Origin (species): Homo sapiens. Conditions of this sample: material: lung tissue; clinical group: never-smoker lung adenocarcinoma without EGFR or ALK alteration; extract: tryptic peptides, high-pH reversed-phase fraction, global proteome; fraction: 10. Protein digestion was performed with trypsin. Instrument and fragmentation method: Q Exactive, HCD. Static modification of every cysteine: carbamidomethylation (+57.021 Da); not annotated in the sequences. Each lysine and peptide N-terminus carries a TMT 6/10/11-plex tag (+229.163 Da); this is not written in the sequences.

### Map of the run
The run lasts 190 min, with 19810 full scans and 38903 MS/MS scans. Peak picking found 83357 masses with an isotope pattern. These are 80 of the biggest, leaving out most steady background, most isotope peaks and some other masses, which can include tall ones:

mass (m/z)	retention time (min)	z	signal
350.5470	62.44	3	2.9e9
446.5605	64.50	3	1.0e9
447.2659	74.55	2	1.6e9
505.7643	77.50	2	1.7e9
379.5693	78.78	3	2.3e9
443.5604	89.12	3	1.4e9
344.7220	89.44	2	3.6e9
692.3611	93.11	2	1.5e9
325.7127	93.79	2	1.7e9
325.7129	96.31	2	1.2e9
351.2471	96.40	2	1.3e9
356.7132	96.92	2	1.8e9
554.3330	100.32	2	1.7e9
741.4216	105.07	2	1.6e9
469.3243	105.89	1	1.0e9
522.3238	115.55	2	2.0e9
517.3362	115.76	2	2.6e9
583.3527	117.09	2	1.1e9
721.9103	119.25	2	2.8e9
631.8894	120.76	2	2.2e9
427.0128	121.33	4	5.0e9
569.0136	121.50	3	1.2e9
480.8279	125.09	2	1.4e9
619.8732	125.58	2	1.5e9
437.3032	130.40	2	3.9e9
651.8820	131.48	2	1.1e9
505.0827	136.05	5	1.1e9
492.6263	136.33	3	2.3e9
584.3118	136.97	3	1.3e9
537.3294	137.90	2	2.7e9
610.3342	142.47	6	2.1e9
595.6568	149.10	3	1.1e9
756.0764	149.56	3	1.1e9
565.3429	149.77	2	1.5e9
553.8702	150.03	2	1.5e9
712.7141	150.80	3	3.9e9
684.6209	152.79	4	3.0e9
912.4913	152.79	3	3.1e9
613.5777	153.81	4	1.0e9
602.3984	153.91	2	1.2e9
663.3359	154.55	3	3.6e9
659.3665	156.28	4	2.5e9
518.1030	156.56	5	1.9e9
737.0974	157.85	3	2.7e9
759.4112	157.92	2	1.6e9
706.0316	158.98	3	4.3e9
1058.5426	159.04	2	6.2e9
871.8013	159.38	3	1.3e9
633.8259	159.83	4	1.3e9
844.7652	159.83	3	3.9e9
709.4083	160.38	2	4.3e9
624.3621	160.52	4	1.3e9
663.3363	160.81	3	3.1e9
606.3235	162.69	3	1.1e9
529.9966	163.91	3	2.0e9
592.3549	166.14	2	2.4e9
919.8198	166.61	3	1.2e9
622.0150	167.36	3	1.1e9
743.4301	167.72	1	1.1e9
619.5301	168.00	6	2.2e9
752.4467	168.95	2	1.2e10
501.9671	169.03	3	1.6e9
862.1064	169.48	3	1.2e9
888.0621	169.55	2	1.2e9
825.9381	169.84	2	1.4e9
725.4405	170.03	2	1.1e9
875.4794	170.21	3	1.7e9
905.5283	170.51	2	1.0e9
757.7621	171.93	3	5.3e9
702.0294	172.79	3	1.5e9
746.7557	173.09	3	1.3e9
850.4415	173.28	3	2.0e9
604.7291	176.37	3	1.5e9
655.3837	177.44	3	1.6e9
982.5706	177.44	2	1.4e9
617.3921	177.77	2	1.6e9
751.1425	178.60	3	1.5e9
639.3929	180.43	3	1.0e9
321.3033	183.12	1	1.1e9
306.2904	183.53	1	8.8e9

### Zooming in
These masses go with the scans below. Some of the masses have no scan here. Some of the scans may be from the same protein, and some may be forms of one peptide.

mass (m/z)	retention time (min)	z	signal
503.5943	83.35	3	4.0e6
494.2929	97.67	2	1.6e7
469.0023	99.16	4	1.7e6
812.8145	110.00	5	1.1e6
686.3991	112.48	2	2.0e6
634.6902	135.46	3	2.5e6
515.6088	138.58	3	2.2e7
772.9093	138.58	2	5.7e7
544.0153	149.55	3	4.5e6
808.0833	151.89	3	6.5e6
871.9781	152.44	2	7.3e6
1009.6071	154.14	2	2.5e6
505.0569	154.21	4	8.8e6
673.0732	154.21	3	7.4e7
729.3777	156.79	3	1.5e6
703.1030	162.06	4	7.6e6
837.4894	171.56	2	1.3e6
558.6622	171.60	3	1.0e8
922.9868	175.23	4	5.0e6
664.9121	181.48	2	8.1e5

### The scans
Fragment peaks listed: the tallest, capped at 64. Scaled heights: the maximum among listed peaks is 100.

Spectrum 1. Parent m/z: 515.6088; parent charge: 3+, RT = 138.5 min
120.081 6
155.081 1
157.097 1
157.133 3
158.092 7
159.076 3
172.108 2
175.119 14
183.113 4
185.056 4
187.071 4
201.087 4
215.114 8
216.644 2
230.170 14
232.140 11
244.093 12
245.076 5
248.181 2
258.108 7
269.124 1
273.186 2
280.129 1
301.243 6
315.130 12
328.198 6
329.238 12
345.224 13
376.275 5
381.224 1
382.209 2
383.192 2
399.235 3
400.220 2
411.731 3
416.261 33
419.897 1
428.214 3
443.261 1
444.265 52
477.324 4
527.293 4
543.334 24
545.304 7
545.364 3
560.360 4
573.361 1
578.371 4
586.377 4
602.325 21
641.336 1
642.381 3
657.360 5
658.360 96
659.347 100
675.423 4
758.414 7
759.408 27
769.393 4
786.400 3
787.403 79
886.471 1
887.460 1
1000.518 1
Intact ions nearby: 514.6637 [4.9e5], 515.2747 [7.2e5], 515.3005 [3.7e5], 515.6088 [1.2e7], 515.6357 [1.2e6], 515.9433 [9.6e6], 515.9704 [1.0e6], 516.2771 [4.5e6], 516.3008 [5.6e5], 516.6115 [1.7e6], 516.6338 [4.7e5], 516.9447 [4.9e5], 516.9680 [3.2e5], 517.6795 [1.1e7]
Peptide candidates:
#1 VN[Deamidated]VDEVGGEALGR, 99%
From: Hemoglobin subunit beta (HBB, P68871) (or a close relative)
Assignments:
175.119 → y1 +R
232.140 → y2 +G
345.224 → y3 +L
416.261 → y4 +A
545.304 → y5 +E
602.325 → y6 +G
659.347 → y7 +G
758.414 → y8 +V
887.460 → y9 +E
329.238 → b1 +V
444.265 → b2 +N[Deamidated]
543.334 → b3 +V
658.360 → b4 +D
787.403 → b5 +E
886.471 → b6 +V
1000.518 → b8 +GG
158.092 → y1-NH3
215.114 → y2-NH3
328.198 → y3-NH3
399.235 → y4-NH3
527.293 → y5-H2O
641.336 → b4-NH3
769.393 → b5-H2O
301.243 → a1
759.408 → a5
157.097 → int VG
159.076 → int GE-CO
187.071 → int GE
201.087 → int EA
244.093 → int GGE
245.076 → int DE
258.108 → int GEA
315.130 → int GGEA
230.170 → intact tag

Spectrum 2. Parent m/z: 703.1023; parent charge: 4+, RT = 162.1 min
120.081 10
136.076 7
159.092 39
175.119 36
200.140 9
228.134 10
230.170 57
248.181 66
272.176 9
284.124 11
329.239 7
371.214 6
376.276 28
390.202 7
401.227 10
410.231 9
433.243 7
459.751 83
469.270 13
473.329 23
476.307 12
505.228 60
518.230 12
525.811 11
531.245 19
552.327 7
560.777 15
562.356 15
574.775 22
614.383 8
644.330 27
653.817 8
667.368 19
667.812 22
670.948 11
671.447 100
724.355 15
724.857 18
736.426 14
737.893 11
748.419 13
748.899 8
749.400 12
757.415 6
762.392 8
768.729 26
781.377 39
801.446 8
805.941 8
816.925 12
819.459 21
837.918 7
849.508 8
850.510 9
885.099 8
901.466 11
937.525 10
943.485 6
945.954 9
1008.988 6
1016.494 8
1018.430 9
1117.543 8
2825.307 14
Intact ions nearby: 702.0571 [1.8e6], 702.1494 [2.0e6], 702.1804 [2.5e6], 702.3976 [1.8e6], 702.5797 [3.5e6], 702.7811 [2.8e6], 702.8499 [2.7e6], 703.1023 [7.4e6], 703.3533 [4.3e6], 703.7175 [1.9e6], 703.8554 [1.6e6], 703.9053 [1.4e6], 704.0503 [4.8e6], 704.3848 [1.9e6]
Peptide candidates:
#1 CDMRENLWLNLTDGSILCGRR with an M+1 precursor, 99%
From: Ubiquitin carboxyl-terminal hydrolase 5 (USP5, P45974)
Assignments:
175.119 → y1 +R
459.751 → y8++
737.893 → y13++
768.729 → y19+++
390.202 → b1 +C
505.228 → b2 +D
518.230 → b6++
574.775 → b7++ +L
667.812 → b8++ +W
724.355 → b9++ +L
781.377 → b10++ +N
837.918 → b11++ +L
945.954 → b13++ +TD
371.214 → y3-NH3
531.245 → y4-NH3
644.330 → y5-NH3
757.415 → y6-NH3
901.466 → y8-NH3
1016.494 → y9-NH3
1117.543 → y10-NH3
1018.430 → b6-NH3
200.140 → int NL-CO
228.134 → int NL
159.092 → immonium W
230.170 → intact tag
724.857 → b9++ isotope

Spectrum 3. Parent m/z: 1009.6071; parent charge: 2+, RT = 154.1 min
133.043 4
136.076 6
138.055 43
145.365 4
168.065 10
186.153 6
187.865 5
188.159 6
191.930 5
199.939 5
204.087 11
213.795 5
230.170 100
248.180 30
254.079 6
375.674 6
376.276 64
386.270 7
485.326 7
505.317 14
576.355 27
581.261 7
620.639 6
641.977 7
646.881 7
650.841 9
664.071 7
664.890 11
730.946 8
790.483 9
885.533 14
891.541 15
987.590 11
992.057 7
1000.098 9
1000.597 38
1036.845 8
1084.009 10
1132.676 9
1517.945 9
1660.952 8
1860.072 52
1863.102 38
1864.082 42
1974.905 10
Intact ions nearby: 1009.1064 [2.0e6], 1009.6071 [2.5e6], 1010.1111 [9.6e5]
Peptide candidates:
#1 RGLSIEQLTTLAEK with an M+1 precursor, 99%
From: Signal transducer and activator of transcription 3 (STAT3, P40763)
Assignments:
376.276 → y1 +K
505.317 → y2 +E
576.355 → y3 +A
790.483 → y5 +TL
891.541 → y6 +T
1132.676 → y8 +QL
386.270 → b1 +R
885.533 → b6
664.890 → b10++
987.590 → y7-NH3
1000.098 → precursor-H2O++
1000.597 → precursor-NH3++
230.170 → intact tag

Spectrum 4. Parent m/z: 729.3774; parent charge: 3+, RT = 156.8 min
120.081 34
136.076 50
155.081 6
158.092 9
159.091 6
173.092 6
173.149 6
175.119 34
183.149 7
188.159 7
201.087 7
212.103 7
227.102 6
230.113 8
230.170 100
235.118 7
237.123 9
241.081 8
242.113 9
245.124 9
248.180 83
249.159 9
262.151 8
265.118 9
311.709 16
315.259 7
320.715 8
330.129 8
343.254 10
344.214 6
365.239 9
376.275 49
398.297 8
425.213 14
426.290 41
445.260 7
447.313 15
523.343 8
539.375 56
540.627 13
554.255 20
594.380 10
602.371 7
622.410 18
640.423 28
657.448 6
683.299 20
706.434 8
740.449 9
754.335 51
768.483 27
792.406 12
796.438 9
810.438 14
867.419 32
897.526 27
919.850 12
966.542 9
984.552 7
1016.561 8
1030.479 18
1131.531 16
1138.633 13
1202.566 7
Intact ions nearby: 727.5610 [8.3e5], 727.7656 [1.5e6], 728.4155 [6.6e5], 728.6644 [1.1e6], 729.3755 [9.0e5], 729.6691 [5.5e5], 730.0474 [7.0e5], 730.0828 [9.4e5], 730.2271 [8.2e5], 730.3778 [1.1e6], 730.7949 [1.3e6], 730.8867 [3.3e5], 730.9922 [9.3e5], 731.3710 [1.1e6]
Peptide candidates:
#1 PVLTQESATYIAEEYSR, 99%
From: DNA replication licensing factor MCM3 (MCM3, P25205)
Assignments:
175.119 → y1 +R
262.151 → y2 +S
425.213 → y3 +Y
554.255 → y4 +E
683.299 → y5 +E
754.335 → y6 +A
867.419 → y7 +I
1030.479 → y8 +Y
1131.531 → y9 +T
1202.566 → y10 +A
426.290 → b2 +PV
539.375 → b3 +L
640.423 → b4 +T
768.483 → b5 +Q
897.526 → b6 +E
984.552 → b7 +S
158.092 → y1-NH3
245.124 → y2-NH3
622.410 → b4-H2O
966.542 → b7-H2O
1138.633 → b9-H2O
398.297 → a2
155.081 → int AT-H2O
173.092 → int AT
201.087 → int AE
212.103 → int TQ-H2O
230.113 → int TQ
237.123 → int TY-CO
265.118 → int TY
330.129 → int AEE
136.076 → immonium Y
230.170 → intact tag

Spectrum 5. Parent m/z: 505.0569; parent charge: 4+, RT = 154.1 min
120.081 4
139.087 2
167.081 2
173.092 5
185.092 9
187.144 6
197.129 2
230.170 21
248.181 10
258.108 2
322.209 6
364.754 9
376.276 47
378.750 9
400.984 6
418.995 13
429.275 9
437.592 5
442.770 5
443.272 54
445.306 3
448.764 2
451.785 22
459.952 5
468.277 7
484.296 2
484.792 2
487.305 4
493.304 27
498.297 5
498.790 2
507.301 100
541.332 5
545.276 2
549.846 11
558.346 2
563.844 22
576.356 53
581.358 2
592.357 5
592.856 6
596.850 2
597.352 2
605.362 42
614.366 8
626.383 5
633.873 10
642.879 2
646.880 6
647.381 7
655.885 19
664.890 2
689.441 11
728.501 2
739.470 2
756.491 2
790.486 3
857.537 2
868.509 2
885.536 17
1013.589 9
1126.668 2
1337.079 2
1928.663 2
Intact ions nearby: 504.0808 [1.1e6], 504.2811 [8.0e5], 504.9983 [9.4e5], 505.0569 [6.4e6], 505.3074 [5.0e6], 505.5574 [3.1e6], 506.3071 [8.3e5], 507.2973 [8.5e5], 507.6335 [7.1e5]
Peptide candidates:
#1 RGLSIEQLTTLAEK, 99%
From: Signal transducer and activator of transcription 3 (STAT3, P40763)
Assignments:
376.276 → y1 +K
576.356 → y3 +AE
689.441 → y4 +L
790.486 → y5 +T
322.209 → b4++
756.491 → b5 +I
378.750 → b5++
885.536 → b6 +E
443.272 → b6++
1013.589 → b7 +Q
507.301 → b7++
1126.668 → b8 +L
563.844 → b8++
614.366 → b9++ +T
664.890 → b10++ +T
487.305 → y2-H2O
558.346 → y3-H2O
626.383 → b4-NH3
739.470 → b5-NH3
868.509 → b6-NH3
498.297 → b7-H2O++
498.790 → b7-NH3++
605.362 → b9-H2O++
655.885 → b10-H2O++
728.501 → a5
857.537 → a6
258.108 → int EQ
230.170 → intact tag

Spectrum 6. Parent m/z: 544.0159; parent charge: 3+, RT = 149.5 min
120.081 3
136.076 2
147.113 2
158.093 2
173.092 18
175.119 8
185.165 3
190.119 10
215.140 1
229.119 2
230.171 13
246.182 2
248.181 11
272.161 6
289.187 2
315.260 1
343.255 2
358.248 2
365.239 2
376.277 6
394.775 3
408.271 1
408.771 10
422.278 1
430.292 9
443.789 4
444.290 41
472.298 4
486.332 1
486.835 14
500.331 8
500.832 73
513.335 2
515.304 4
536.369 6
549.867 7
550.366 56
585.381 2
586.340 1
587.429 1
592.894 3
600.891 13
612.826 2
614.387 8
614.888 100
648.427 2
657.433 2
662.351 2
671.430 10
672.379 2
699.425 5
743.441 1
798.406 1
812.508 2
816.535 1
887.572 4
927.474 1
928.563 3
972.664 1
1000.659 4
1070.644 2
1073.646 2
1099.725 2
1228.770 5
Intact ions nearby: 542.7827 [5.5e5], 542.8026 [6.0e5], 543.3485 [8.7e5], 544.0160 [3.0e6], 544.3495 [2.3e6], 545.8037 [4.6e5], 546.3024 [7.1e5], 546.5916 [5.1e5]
Peptide candidates: not identified

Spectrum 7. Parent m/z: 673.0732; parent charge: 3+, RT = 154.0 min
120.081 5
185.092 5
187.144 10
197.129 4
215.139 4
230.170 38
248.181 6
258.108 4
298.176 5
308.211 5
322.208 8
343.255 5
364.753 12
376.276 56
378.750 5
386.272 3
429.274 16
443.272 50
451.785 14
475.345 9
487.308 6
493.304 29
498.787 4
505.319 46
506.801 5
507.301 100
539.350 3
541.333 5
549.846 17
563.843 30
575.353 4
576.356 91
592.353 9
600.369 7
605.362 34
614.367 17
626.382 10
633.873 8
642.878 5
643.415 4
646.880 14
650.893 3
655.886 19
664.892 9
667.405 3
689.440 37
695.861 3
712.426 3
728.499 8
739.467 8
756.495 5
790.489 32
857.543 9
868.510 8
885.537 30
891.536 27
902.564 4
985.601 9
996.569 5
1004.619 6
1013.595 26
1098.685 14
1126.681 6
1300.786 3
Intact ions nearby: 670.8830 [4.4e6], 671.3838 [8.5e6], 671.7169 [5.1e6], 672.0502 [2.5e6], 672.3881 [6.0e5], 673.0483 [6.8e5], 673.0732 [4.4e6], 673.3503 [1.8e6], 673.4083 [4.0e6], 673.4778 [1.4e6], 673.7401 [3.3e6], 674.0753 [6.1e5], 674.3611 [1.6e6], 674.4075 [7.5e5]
The same neutral mass as scan 5, at another charge and at about the same time. Shared peaks include that scan's b8, b8++, b9++, b10++, y1, y3, y4 and y5.
Peptide candidates:
#1 RGLSIEQLTTLAEK, 99%
From: Signal transducer and activator of transcription 3 (STAT3, P40763)
Assignments:
376.276 → y1 +K
505.319 → y2 +E
576.356 → y3 +A
689.440 → y4 +L
790.489 → y5 +T
891.536 → y6 +T
1004.619 → y7 +L
386.272 → b1 +R
643.415 → b4 +GLS
322.208 → b4++
756.495 → b5 +I
378.750 → b5++
885.537 → b6 +E
443.272 → b6++
1013.595 → b7 +Q
507.301 → b7++
1126.681 → b8 +L
563.843 → b8++
614.367 → b9++ +T
664.892 → b10++ +T
487.308 → y2-H2O
539.350 → b3-NH3
626.382 → b4-NH3
739.467 → b5-NH3
868.510 → b6-NH3
996.569 → b7-NH3
498.787 → b7-NH3++
605.362 → b9-H2O++
655.886 → b10-H2O++
712.426 → b11-H2O++
728.499 → a5
857.543 → a6
985.601 → a7
1098.685 → a8
667.405 → precursor-NH3+++
187.144 → int LT-CO
197.129 → int LT-H2O
215.139 → int LT
258.108 → int EQ
429.274 → int LTTL
230.170 → intact tag

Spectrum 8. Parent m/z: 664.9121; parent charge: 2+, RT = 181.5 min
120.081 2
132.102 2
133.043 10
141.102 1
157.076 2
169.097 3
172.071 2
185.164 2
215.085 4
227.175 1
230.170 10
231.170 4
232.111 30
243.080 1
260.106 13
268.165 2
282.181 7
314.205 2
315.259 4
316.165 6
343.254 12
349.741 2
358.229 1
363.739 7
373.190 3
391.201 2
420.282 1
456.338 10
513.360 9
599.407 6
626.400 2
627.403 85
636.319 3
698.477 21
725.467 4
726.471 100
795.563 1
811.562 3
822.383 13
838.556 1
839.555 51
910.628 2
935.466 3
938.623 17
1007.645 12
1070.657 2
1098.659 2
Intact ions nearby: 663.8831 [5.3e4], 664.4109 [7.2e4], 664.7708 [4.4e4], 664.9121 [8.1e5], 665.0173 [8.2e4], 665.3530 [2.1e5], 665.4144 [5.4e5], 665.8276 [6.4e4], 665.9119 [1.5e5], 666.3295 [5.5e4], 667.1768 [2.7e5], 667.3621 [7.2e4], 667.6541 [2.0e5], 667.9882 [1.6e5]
Peptide candidates:
#1 LLGNVLVCVL, 99%
From: Hemoglobin subunit beta (HBB, P68871) (or a close relative)
Assignments:
132.102 → y1 +L
231.170 → y2 +V
391.201 → y3 +C
343.254 → b1 +L
456.338 → b2 +L
513.360 → b3 +G
627.403 → b4 +N
726.471 → b5 +V
839.555 → b6 +L
938.623 → b7 +V
1098.659 → b8 +C
373.190 → y3-H2O
315.259 → a1
599.407 → a4
698.477 → a5
811.562 → a6
910.628 → a7
1070.657 → a8
172.071 → int GN
232.111 → int VC-CO
260.106 → int VC
133.043 → immonium C(cam)
230.170 → intact tag

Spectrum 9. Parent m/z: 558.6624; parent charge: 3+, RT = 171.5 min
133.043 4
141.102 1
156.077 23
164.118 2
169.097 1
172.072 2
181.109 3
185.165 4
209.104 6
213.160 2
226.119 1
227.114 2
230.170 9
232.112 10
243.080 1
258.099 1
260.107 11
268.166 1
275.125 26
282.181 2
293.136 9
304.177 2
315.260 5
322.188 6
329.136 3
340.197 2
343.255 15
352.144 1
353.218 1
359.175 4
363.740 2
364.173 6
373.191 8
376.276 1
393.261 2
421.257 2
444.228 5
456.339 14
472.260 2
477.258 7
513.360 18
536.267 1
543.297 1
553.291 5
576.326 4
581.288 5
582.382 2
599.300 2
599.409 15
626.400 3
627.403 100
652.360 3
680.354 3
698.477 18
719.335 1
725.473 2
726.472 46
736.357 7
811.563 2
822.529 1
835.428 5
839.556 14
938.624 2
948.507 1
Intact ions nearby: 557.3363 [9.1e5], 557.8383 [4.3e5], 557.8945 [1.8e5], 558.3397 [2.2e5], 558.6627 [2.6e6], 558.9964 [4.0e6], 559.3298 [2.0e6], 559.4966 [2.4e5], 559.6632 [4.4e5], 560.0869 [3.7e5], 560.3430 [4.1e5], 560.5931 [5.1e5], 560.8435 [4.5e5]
Compared with scan 8, this peptide measures about 345.16 Da heavier. The peaks in common include that scan's b1, b2, b3, b4, b5, b6 and b7. Moved by the same mass: that scan's y1 to 477.258 (y4 here), y2 to 576.326 (y5 here), y3 to 736.357 (y6 here).
Peptide candidates:
#1 LLGNVLVCVLAHH, 99%
From: Hemoglobin subunit beta (HBB, P68871) (or a close relative)
Assignments:
156.077 → y1 +H
293.136 → y2 +H
364.173 → y3 +A
477.258 → y4 +L
576.326 → y5 +V
736.357 → y6 +C
835.428 → y7 +V
948.507 → y8 +L
343.255 → b1 +L
456.339 → b2 +L
513.360 → b3 +G
627.403 → b4 +N
726.472 → b5 +V
839.556 → b6 +L
938.624 → b7 +V
275.125 → y2-H2O
822.529 → b6-NH3
315.260 → a1
599.409 → a4
698.477 → a5
811.563 → a6
172.072 → int GN
181.109 → int AH-CO
185.165 → int VL-CO
209.104 → int AH
213.160 → int VL
232.112 → int VC-CO
260.107 → int VC
322.188 → int LAH
359.175 → int VCV
373.191 → int LVC
421.257 → int VLAH
444.228 → int CVLA
472.260 → int VLVC
133.043 → immonium C(cam)
230.170 → intact tag

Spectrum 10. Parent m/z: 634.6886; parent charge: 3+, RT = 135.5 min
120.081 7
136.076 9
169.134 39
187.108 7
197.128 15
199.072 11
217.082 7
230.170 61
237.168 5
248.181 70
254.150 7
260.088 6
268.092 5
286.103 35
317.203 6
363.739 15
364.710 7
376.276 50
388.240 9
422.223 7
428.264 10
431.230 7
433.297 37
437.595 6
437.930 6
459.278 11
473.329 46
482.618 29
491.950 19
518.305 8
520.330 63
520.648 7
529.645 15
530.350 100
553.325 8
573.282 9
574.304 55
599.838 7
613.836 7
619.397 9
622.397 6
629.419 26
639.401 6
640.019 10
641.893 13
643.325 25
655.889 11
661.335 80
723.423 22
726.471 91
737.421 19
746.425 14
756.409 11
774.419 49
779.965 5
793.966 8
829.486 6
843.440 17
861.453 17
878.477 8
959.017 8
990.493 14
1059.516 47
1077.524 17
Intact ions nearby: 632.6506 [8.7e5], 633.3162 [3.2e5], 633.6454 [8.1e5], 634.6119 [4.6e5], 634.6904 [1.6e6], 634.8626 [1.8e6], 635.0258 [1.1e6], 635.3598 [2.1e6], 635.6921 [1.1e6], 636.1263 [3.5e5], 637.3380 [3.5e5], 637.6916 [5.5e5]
Peptide candidates:
#1 SAADSISESVPVGPK, 99%
From: Ubiquitin carboxyl-terminal hydrolase 5 (USP5, P45974)
Assignments:
376.276 → y1 +K
473.329 → y2 +P
237.168 → y2++
530.350 → y3 +G
629.419 → y4 +V
726.471 → y5 +P
363.739 → y5++
317.203 → b1 +S
388.240 → b2 +A
459.278 → b3 +A
574.304 → b4 +D
661.335 → b5 +S
774.419 → b6 +I
861.453 → b7 +S
990.493 → b8 +E
1077.524 → b9 +S
643.325 → b5-H2O
756.409 → b6-H2O
843.440 → b7-H2O
1059.516 → b9-H2O
746.425 → a6
169.134 → int VP-CO
187.108 → int SV
197.128 → int VP
199.072 → int SE-H2O
217.082 → int SE
254.150 → int PVG
230.170 → intact tag

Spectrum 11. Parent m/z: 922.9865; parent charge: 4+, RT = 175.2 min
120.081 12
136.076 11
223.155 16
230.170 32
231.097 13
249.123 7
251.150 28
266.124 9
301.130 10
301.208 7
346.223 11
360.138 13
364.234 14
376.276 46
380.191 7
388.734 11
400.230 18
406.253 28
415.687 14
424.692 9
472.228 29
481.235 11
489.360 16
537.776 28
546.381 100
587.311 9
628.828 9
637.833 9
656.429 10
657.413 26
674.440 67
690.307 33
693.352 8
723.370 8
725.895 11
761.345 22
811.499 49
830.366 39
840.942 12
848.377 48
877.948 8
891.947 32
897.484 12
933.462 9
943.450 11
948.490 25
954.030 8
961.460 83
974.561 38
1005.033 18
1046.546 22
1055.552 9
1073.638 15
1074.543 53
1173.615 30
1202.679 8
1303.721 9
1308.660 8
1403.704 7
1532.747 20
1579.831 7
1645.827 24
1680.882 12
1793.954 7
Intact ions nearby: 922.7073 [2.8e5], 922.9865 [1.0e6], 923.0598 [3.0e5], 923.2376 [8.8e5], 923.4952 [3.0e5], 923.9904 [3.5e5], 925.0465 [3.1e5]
Peptide candidates:
#1 ANCDASLIVTEELHLITFETEVYHQGLK, 99%
From: Signal transducer and activator of transcription 3 (STAT3, P40763)
Assignments:
376.276 → y1 +K
489.360 → y2 +L
546.381 → y3 +G
674.440 → y4 +Q
811.499 → y5 +H
406.253 → y5++
974.561 → y6 +Y
1073.638 → y7 +V
1202.679 → y8 +E
1303.721 → y9 +T
1579.831 → y11 +FE
1680.882 → y12 +T
840.942 → y12++
1793.954 → y13 +I
897.484 → y13++
954.030 → y14++ +L
301.208 → b1 +A
690.307 → b4 +NCD
761.345 → b5 +A
848.377 → b6 +S
961.460 → b7 +L
1074.543 → b8 +I
1173.615 → b9 +V
1403.704 → b11 +TE
1532.747 → b12 +E
1645.827 → b13 +L
891.947 → b14++ +H
948.490 → b15++ +L
1005.033 → b16++ +I
1055.552 → b17++ +T
1308.660 → b21++
656.429 → y4-H2O
657.413 → y4-NH3
830.366 → b6-H2O
943.450 → b7-H2O
1046.546 → b17-H2O++
933.462 → a7
223.155 → int LH-CO
231.097 → int TE
249.123 → int TF
251.150 → int LH
266.124 → int HQ
301.130 → int YH
360.138 → int TEE
364.234 → int LHL
380.191 → int ELH
120.081 → immonium F
136.076 → immonium Y
230.170 → intact tag

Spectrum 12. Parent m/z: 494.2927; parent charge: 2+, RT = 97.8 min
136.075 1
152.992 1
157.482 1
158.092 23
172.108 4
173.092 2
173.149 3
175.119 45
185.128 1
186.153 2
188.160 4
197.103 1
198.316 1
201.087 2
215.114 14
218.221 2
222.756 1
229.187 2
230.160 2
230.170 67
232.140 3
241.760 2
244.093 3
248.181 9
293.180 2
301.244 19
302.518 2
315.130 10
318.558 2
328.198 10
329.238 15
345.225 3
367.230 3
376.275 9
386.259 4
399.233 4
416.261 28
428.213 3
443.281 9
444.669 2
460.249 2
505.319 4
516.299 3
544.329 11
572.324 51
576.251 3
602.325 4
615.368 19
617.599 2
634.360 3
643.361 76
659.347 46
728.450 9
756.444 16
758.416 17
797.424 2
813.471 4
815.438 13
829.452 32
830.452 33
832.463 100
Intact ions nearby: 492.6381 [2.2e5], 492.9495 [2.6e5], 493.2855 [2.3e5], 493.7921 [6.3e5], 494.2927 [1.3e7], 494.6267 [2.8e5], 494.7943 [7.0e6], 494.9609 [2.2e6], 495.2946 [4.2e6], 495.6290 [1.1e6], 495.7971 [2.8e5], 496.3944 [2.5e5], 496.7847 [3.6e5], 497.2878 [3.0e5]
Compared with scan 1, the neutral mass is about 557.23 Da lighter. The peaks in common include scan 1's b1, y1, y2, y3, y4, y6 and y7. Shifted by that mass: scan 1's b8 to 443.281 (b3 here).
Peptide candidates:
#1 VGGEALGR, 99%
From: Hemoglobin subunit beta (HBB, P68871) (or a close relative)
Assignments:
175.119 → y1 +R
232.140 → y2 +G
345.225 → y3 +L
416.261 → y4 +A
602.325 → y6 +GE
659.347 → y7 +G
329.238 → b1 +V
386.259 → b2 +G
443.281 → b3 +G
572.324 → b4 +E
643.361 → b5 +A
756.444 → b6 +L
813.471 → b7 +G
158.092 → y1-NH3
215.114 → y2-NH3
328.198 → y3-NH3
399.233 → y4-NH3
301.244 → a1
544.329 → a4
615.368 → a5
728.450 → a6
173.092 → int EA-CO
185.128 → int AL
201.087 → int EA
244.093 → int GGE
315.130 → int GGEA
230.170 → intact tag

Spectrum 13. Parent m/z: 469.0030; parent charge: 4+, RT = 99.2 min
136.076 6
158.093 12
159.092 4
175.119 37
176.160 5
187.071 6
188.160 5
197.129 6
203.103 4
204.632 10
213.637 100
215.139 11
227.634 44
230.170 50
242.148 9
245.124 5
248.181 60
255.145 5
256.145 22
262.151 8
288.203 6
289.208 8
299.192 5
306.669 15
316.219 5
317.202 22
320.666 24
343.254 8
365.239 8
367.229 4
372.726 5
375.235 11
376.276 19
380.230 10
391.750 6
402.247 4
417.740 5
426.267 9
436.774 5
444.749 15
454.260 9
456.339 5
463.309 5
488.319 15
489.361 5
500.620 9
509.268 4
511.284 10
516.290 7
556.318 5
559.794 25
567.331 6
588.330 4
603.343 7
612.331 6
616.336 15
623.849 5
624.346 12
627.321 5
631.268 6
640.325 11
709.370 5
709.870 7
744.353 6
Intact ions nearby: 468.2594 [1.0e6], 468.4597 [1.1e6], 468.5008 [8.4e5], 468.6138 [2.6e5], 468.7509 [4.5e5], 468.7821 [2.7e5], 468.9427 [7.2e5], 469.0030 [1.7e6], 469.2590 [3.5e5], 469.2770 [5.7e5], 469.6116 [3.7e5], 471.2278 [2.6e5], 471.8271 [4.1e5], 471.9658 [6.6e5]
Peptide candidates:
#1 SHGEITEERDILSR with an M+2 precursor, 99%
From: Calcium-binding and coiled-coil domain-containing protein 1 (CALCOCO1, Q9P1Z2)
Assignments:
175.119 → y1 +R
262.151 → y2 +S
375.235 → y3 +L
488.319 → y4 +I
603.343 → y5 +D
380.230 → y6++ +R
444.749 → y7++ +E
509.268 → y8++ +E
559.794 → y9++ +T
616.336 → y10++ +I
709.370 → y12++ +GE
317.202 → b1 +S
454.260 → b2 +H
227.634 → b2++
511.284 → b3 +G
256.145 → b3++
640.325 → b4 +E
320.666 → b4++
158.093 → y1-NH3
245.124 → y2-NH3
289.208 → a1
426.267 → a2
612.331 → a4
187.071 → int GE
197.129 → int IT-H2O
215.139 → int IT
230.170 → intact tag
709.870 → y12++ isotope

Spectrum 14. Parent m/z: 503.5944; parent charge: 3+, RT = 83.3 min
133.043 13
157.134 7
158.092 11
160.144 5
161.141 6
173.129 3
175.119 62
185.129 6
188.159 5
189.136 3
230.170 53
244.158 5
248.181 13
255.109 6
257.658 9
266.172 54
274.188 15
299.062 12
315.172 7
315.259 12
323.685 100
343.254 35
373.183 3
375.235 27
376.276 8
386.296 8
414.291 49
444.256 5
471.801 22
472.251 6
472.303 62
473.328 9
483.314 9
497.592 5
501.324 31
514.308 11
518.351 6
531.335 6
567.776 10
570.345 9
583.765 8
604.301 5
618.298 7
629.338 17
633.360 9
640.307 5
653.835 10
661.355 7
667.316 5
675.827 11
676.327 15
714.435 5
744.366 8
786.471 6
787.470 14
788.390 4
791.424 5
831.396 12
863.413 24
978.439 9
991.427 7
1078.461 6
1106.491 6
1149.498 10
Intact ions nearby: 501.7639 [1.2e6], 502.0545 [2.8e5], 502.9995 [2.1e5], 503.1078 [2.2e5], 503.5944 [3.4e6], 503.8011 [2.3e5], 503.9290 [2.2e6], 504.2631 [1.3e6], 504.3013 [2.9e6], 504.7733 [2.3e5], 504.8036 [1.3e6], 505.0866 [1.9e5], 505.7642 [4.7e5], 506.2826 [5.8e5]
Peptide candidates:
#1 LASCSDDRTVR, 99%
From: Probable cytosolic iron-sulfur protein assembly protein CIAO1 (CIAO1, O76071)
Assignments:
175.119 → y1 +R
274.188 → y2 +V
375.235 → y3 +T
531.335 → y4 +R
266.172 → y4++
323.685 → y5++ +D
583.765 → y10++
343.254 → b1 +L
414.291 → b2 +A
501.324 → b3 +S
661.355 → b4 +C
863.413 → b6 +SD
978.439 → b7 +D
567.776 → b8++ +R
618.298 → b9++ +T
158.092 → y1-NH3
514.308 → y4-NH3
257.658 → y4-NH3++
629.338 → y5-NH3
315.172 → y5-NH3++
744.366 → y6-NH3
831.396 → y7-NH3
991.427 → y8-NH3
1078.461 → y9-NH3
1149.498 → y10-NH3
483.314 → b3-H2O
315.259 → a1
386.296 → a2
473.328 → a3
633.360 → a4
497.592 → precursor-H2O+++
373.183 → int DRT
472.251 → int DRTV
133.043 → immonium C(cam)
230.170 → intact tag

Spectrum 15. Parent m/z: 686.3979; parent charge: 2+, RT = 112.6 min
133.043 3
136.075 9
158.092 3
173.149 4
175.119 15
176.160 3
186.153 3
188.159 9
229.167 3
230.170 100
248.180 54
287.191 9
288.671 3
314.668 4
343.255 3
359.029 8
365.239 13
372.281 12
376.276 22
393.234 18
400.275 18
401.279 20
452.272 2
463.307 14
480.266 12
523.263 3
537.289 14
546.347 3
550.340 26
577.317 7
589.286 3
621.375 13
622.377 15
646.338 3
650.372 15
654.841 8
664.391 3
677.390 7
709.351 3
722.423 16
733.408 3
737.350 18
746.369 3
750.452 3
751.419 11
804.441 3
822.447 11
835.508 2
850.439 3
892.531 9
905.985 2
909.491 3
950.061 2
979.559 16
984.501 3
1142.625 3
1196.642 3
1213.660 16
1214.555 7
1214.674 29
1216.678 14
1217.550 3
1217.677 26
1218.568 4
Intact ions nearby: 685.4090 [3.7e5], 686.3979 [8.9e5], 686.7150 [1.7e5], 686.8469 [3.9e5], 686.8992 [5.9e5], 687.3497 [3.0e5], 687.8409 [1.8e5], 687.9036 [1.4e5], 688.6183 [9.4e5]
Peptide candidates:
#1 YSGLTASSK, 99%
From: Uncharacterized protein KIAA1143 (KIAA1143, Q96AT1)
Assignments:
376.276 → y1 +K
463.307 → y2 +S
550.340 → y3 +S
621.375 → y4 +A
722.423 → y5 +T
835.508 → y6 +L
892.531 → y7 +G
979.559 → y8 +S
393.234 → b1 +Y
480.266 → b2 +S
537.289 → b3 +G
650.372 → b4 +L
751.419 → b5 +T
822.447 → b6 +A
909.491 → b7 +S
733.408 → b5-H2O
804.441 → b6-H2O
365.239 → a1
452.272 → a2
622.377 → a4
677.390 → precursor-H2O++
136.075 → immonium Y
230.170 → intact tag

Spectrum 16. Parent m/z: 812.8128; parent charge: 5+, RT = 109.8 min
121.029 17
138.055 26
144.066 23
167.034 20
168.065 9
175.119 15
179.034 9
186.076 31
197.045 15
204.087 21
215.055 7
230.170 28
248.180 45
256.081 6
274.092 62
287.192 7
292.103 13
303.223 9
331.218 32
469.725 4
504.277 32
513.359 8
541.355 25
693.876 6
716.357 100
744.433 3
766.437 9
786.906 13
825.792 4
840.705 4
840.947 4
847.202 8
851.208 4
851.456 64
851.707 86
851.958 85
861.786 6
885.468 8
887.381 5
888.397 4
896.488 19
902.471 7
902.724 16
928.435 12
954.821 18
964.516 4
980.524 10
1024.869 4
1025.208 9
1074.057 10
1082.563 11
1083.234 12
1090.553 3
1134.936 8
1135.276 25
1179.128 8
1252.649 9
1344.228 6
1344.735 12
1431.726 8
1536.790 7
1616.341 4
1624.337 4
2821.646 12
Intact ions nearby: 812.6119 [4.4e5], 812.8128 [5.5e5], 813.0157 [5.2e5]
Peptide candidates: unassigned

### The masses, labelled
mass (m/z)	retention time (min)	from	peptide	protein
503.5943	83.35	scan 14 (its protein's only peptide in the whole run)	LASCSDDRTVR	CIAO1 (rests on one peptide)
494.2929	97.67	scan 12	VGGEALGR	HBB (or a close relative)
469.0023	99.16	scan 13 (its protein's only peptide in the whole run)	SHGEITEERDILSR with an M+2 precursor	CALCOCO1 (rests on one peptide)
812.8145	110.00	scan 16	unknown	-
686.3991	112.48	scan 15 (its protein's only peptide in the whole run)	YSGLTASSK	KIAA1143 (rests on one peptide)
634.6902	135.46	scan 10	SAADSISESVPVGPK	USP5
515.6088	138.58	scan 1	VN[Deamidated]VDEVGGEALGR	HBB (or a close relative)
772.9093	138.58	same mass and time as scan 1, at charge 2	VN[Deamidated]VDEVGGEALGR	HBB (or a close relative)
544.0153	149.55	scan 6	unknown	-
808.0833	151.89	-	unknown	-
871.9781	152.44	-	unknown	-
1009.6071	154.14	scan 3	RGLSIEQLTTLAEK with an M+1 precursor	STAT3
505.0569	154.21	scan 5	RGLSIEQLTTLAEK	STAT3
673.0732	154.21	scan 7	RGLSIEQLTTLAEK	STAT3
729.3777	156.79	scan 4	PVLTQESATYIAEEYSR	MCM3
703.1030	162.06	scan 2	CDMRENLWLNLTDGSILCGRR with an M+1 precursor	USP5
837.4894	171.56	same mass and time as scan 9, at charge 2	LLGNVLVCVLAHH	HBB (or a close relative)
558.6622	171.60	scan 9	LLGNVLVCVLAHH	HBB (or a close relative)
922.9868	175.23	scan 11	ANCDASLIVTEELHLITFETEVYHQGLK	STAT3
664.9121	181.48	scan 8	LLGNVLVCVL	HBB (or a close relative)

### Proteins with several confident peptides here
- Scans 1, 8, 9 and 12: 4 peptides of Hemoglobin subunit beta (HBB, P68871). These scans cover residues 19-31 and 106-118 of its 147 residues. 2 of the peptides could also come from a close relative.
- Scans 2 and 10: 2 peptides of Ubiquitin carboxyl-terminal hydrolase 5 (USP5, P45974). These scans cover residues 202-222 and 779-793 of its 858 residues.
- Scans 3, 5, 7 and 11: 2 peptides of Signal transducer and activator of transcription 3 (STAT3, P40763). These scans cover residues 424-451 and 518-531 of its 770 residues.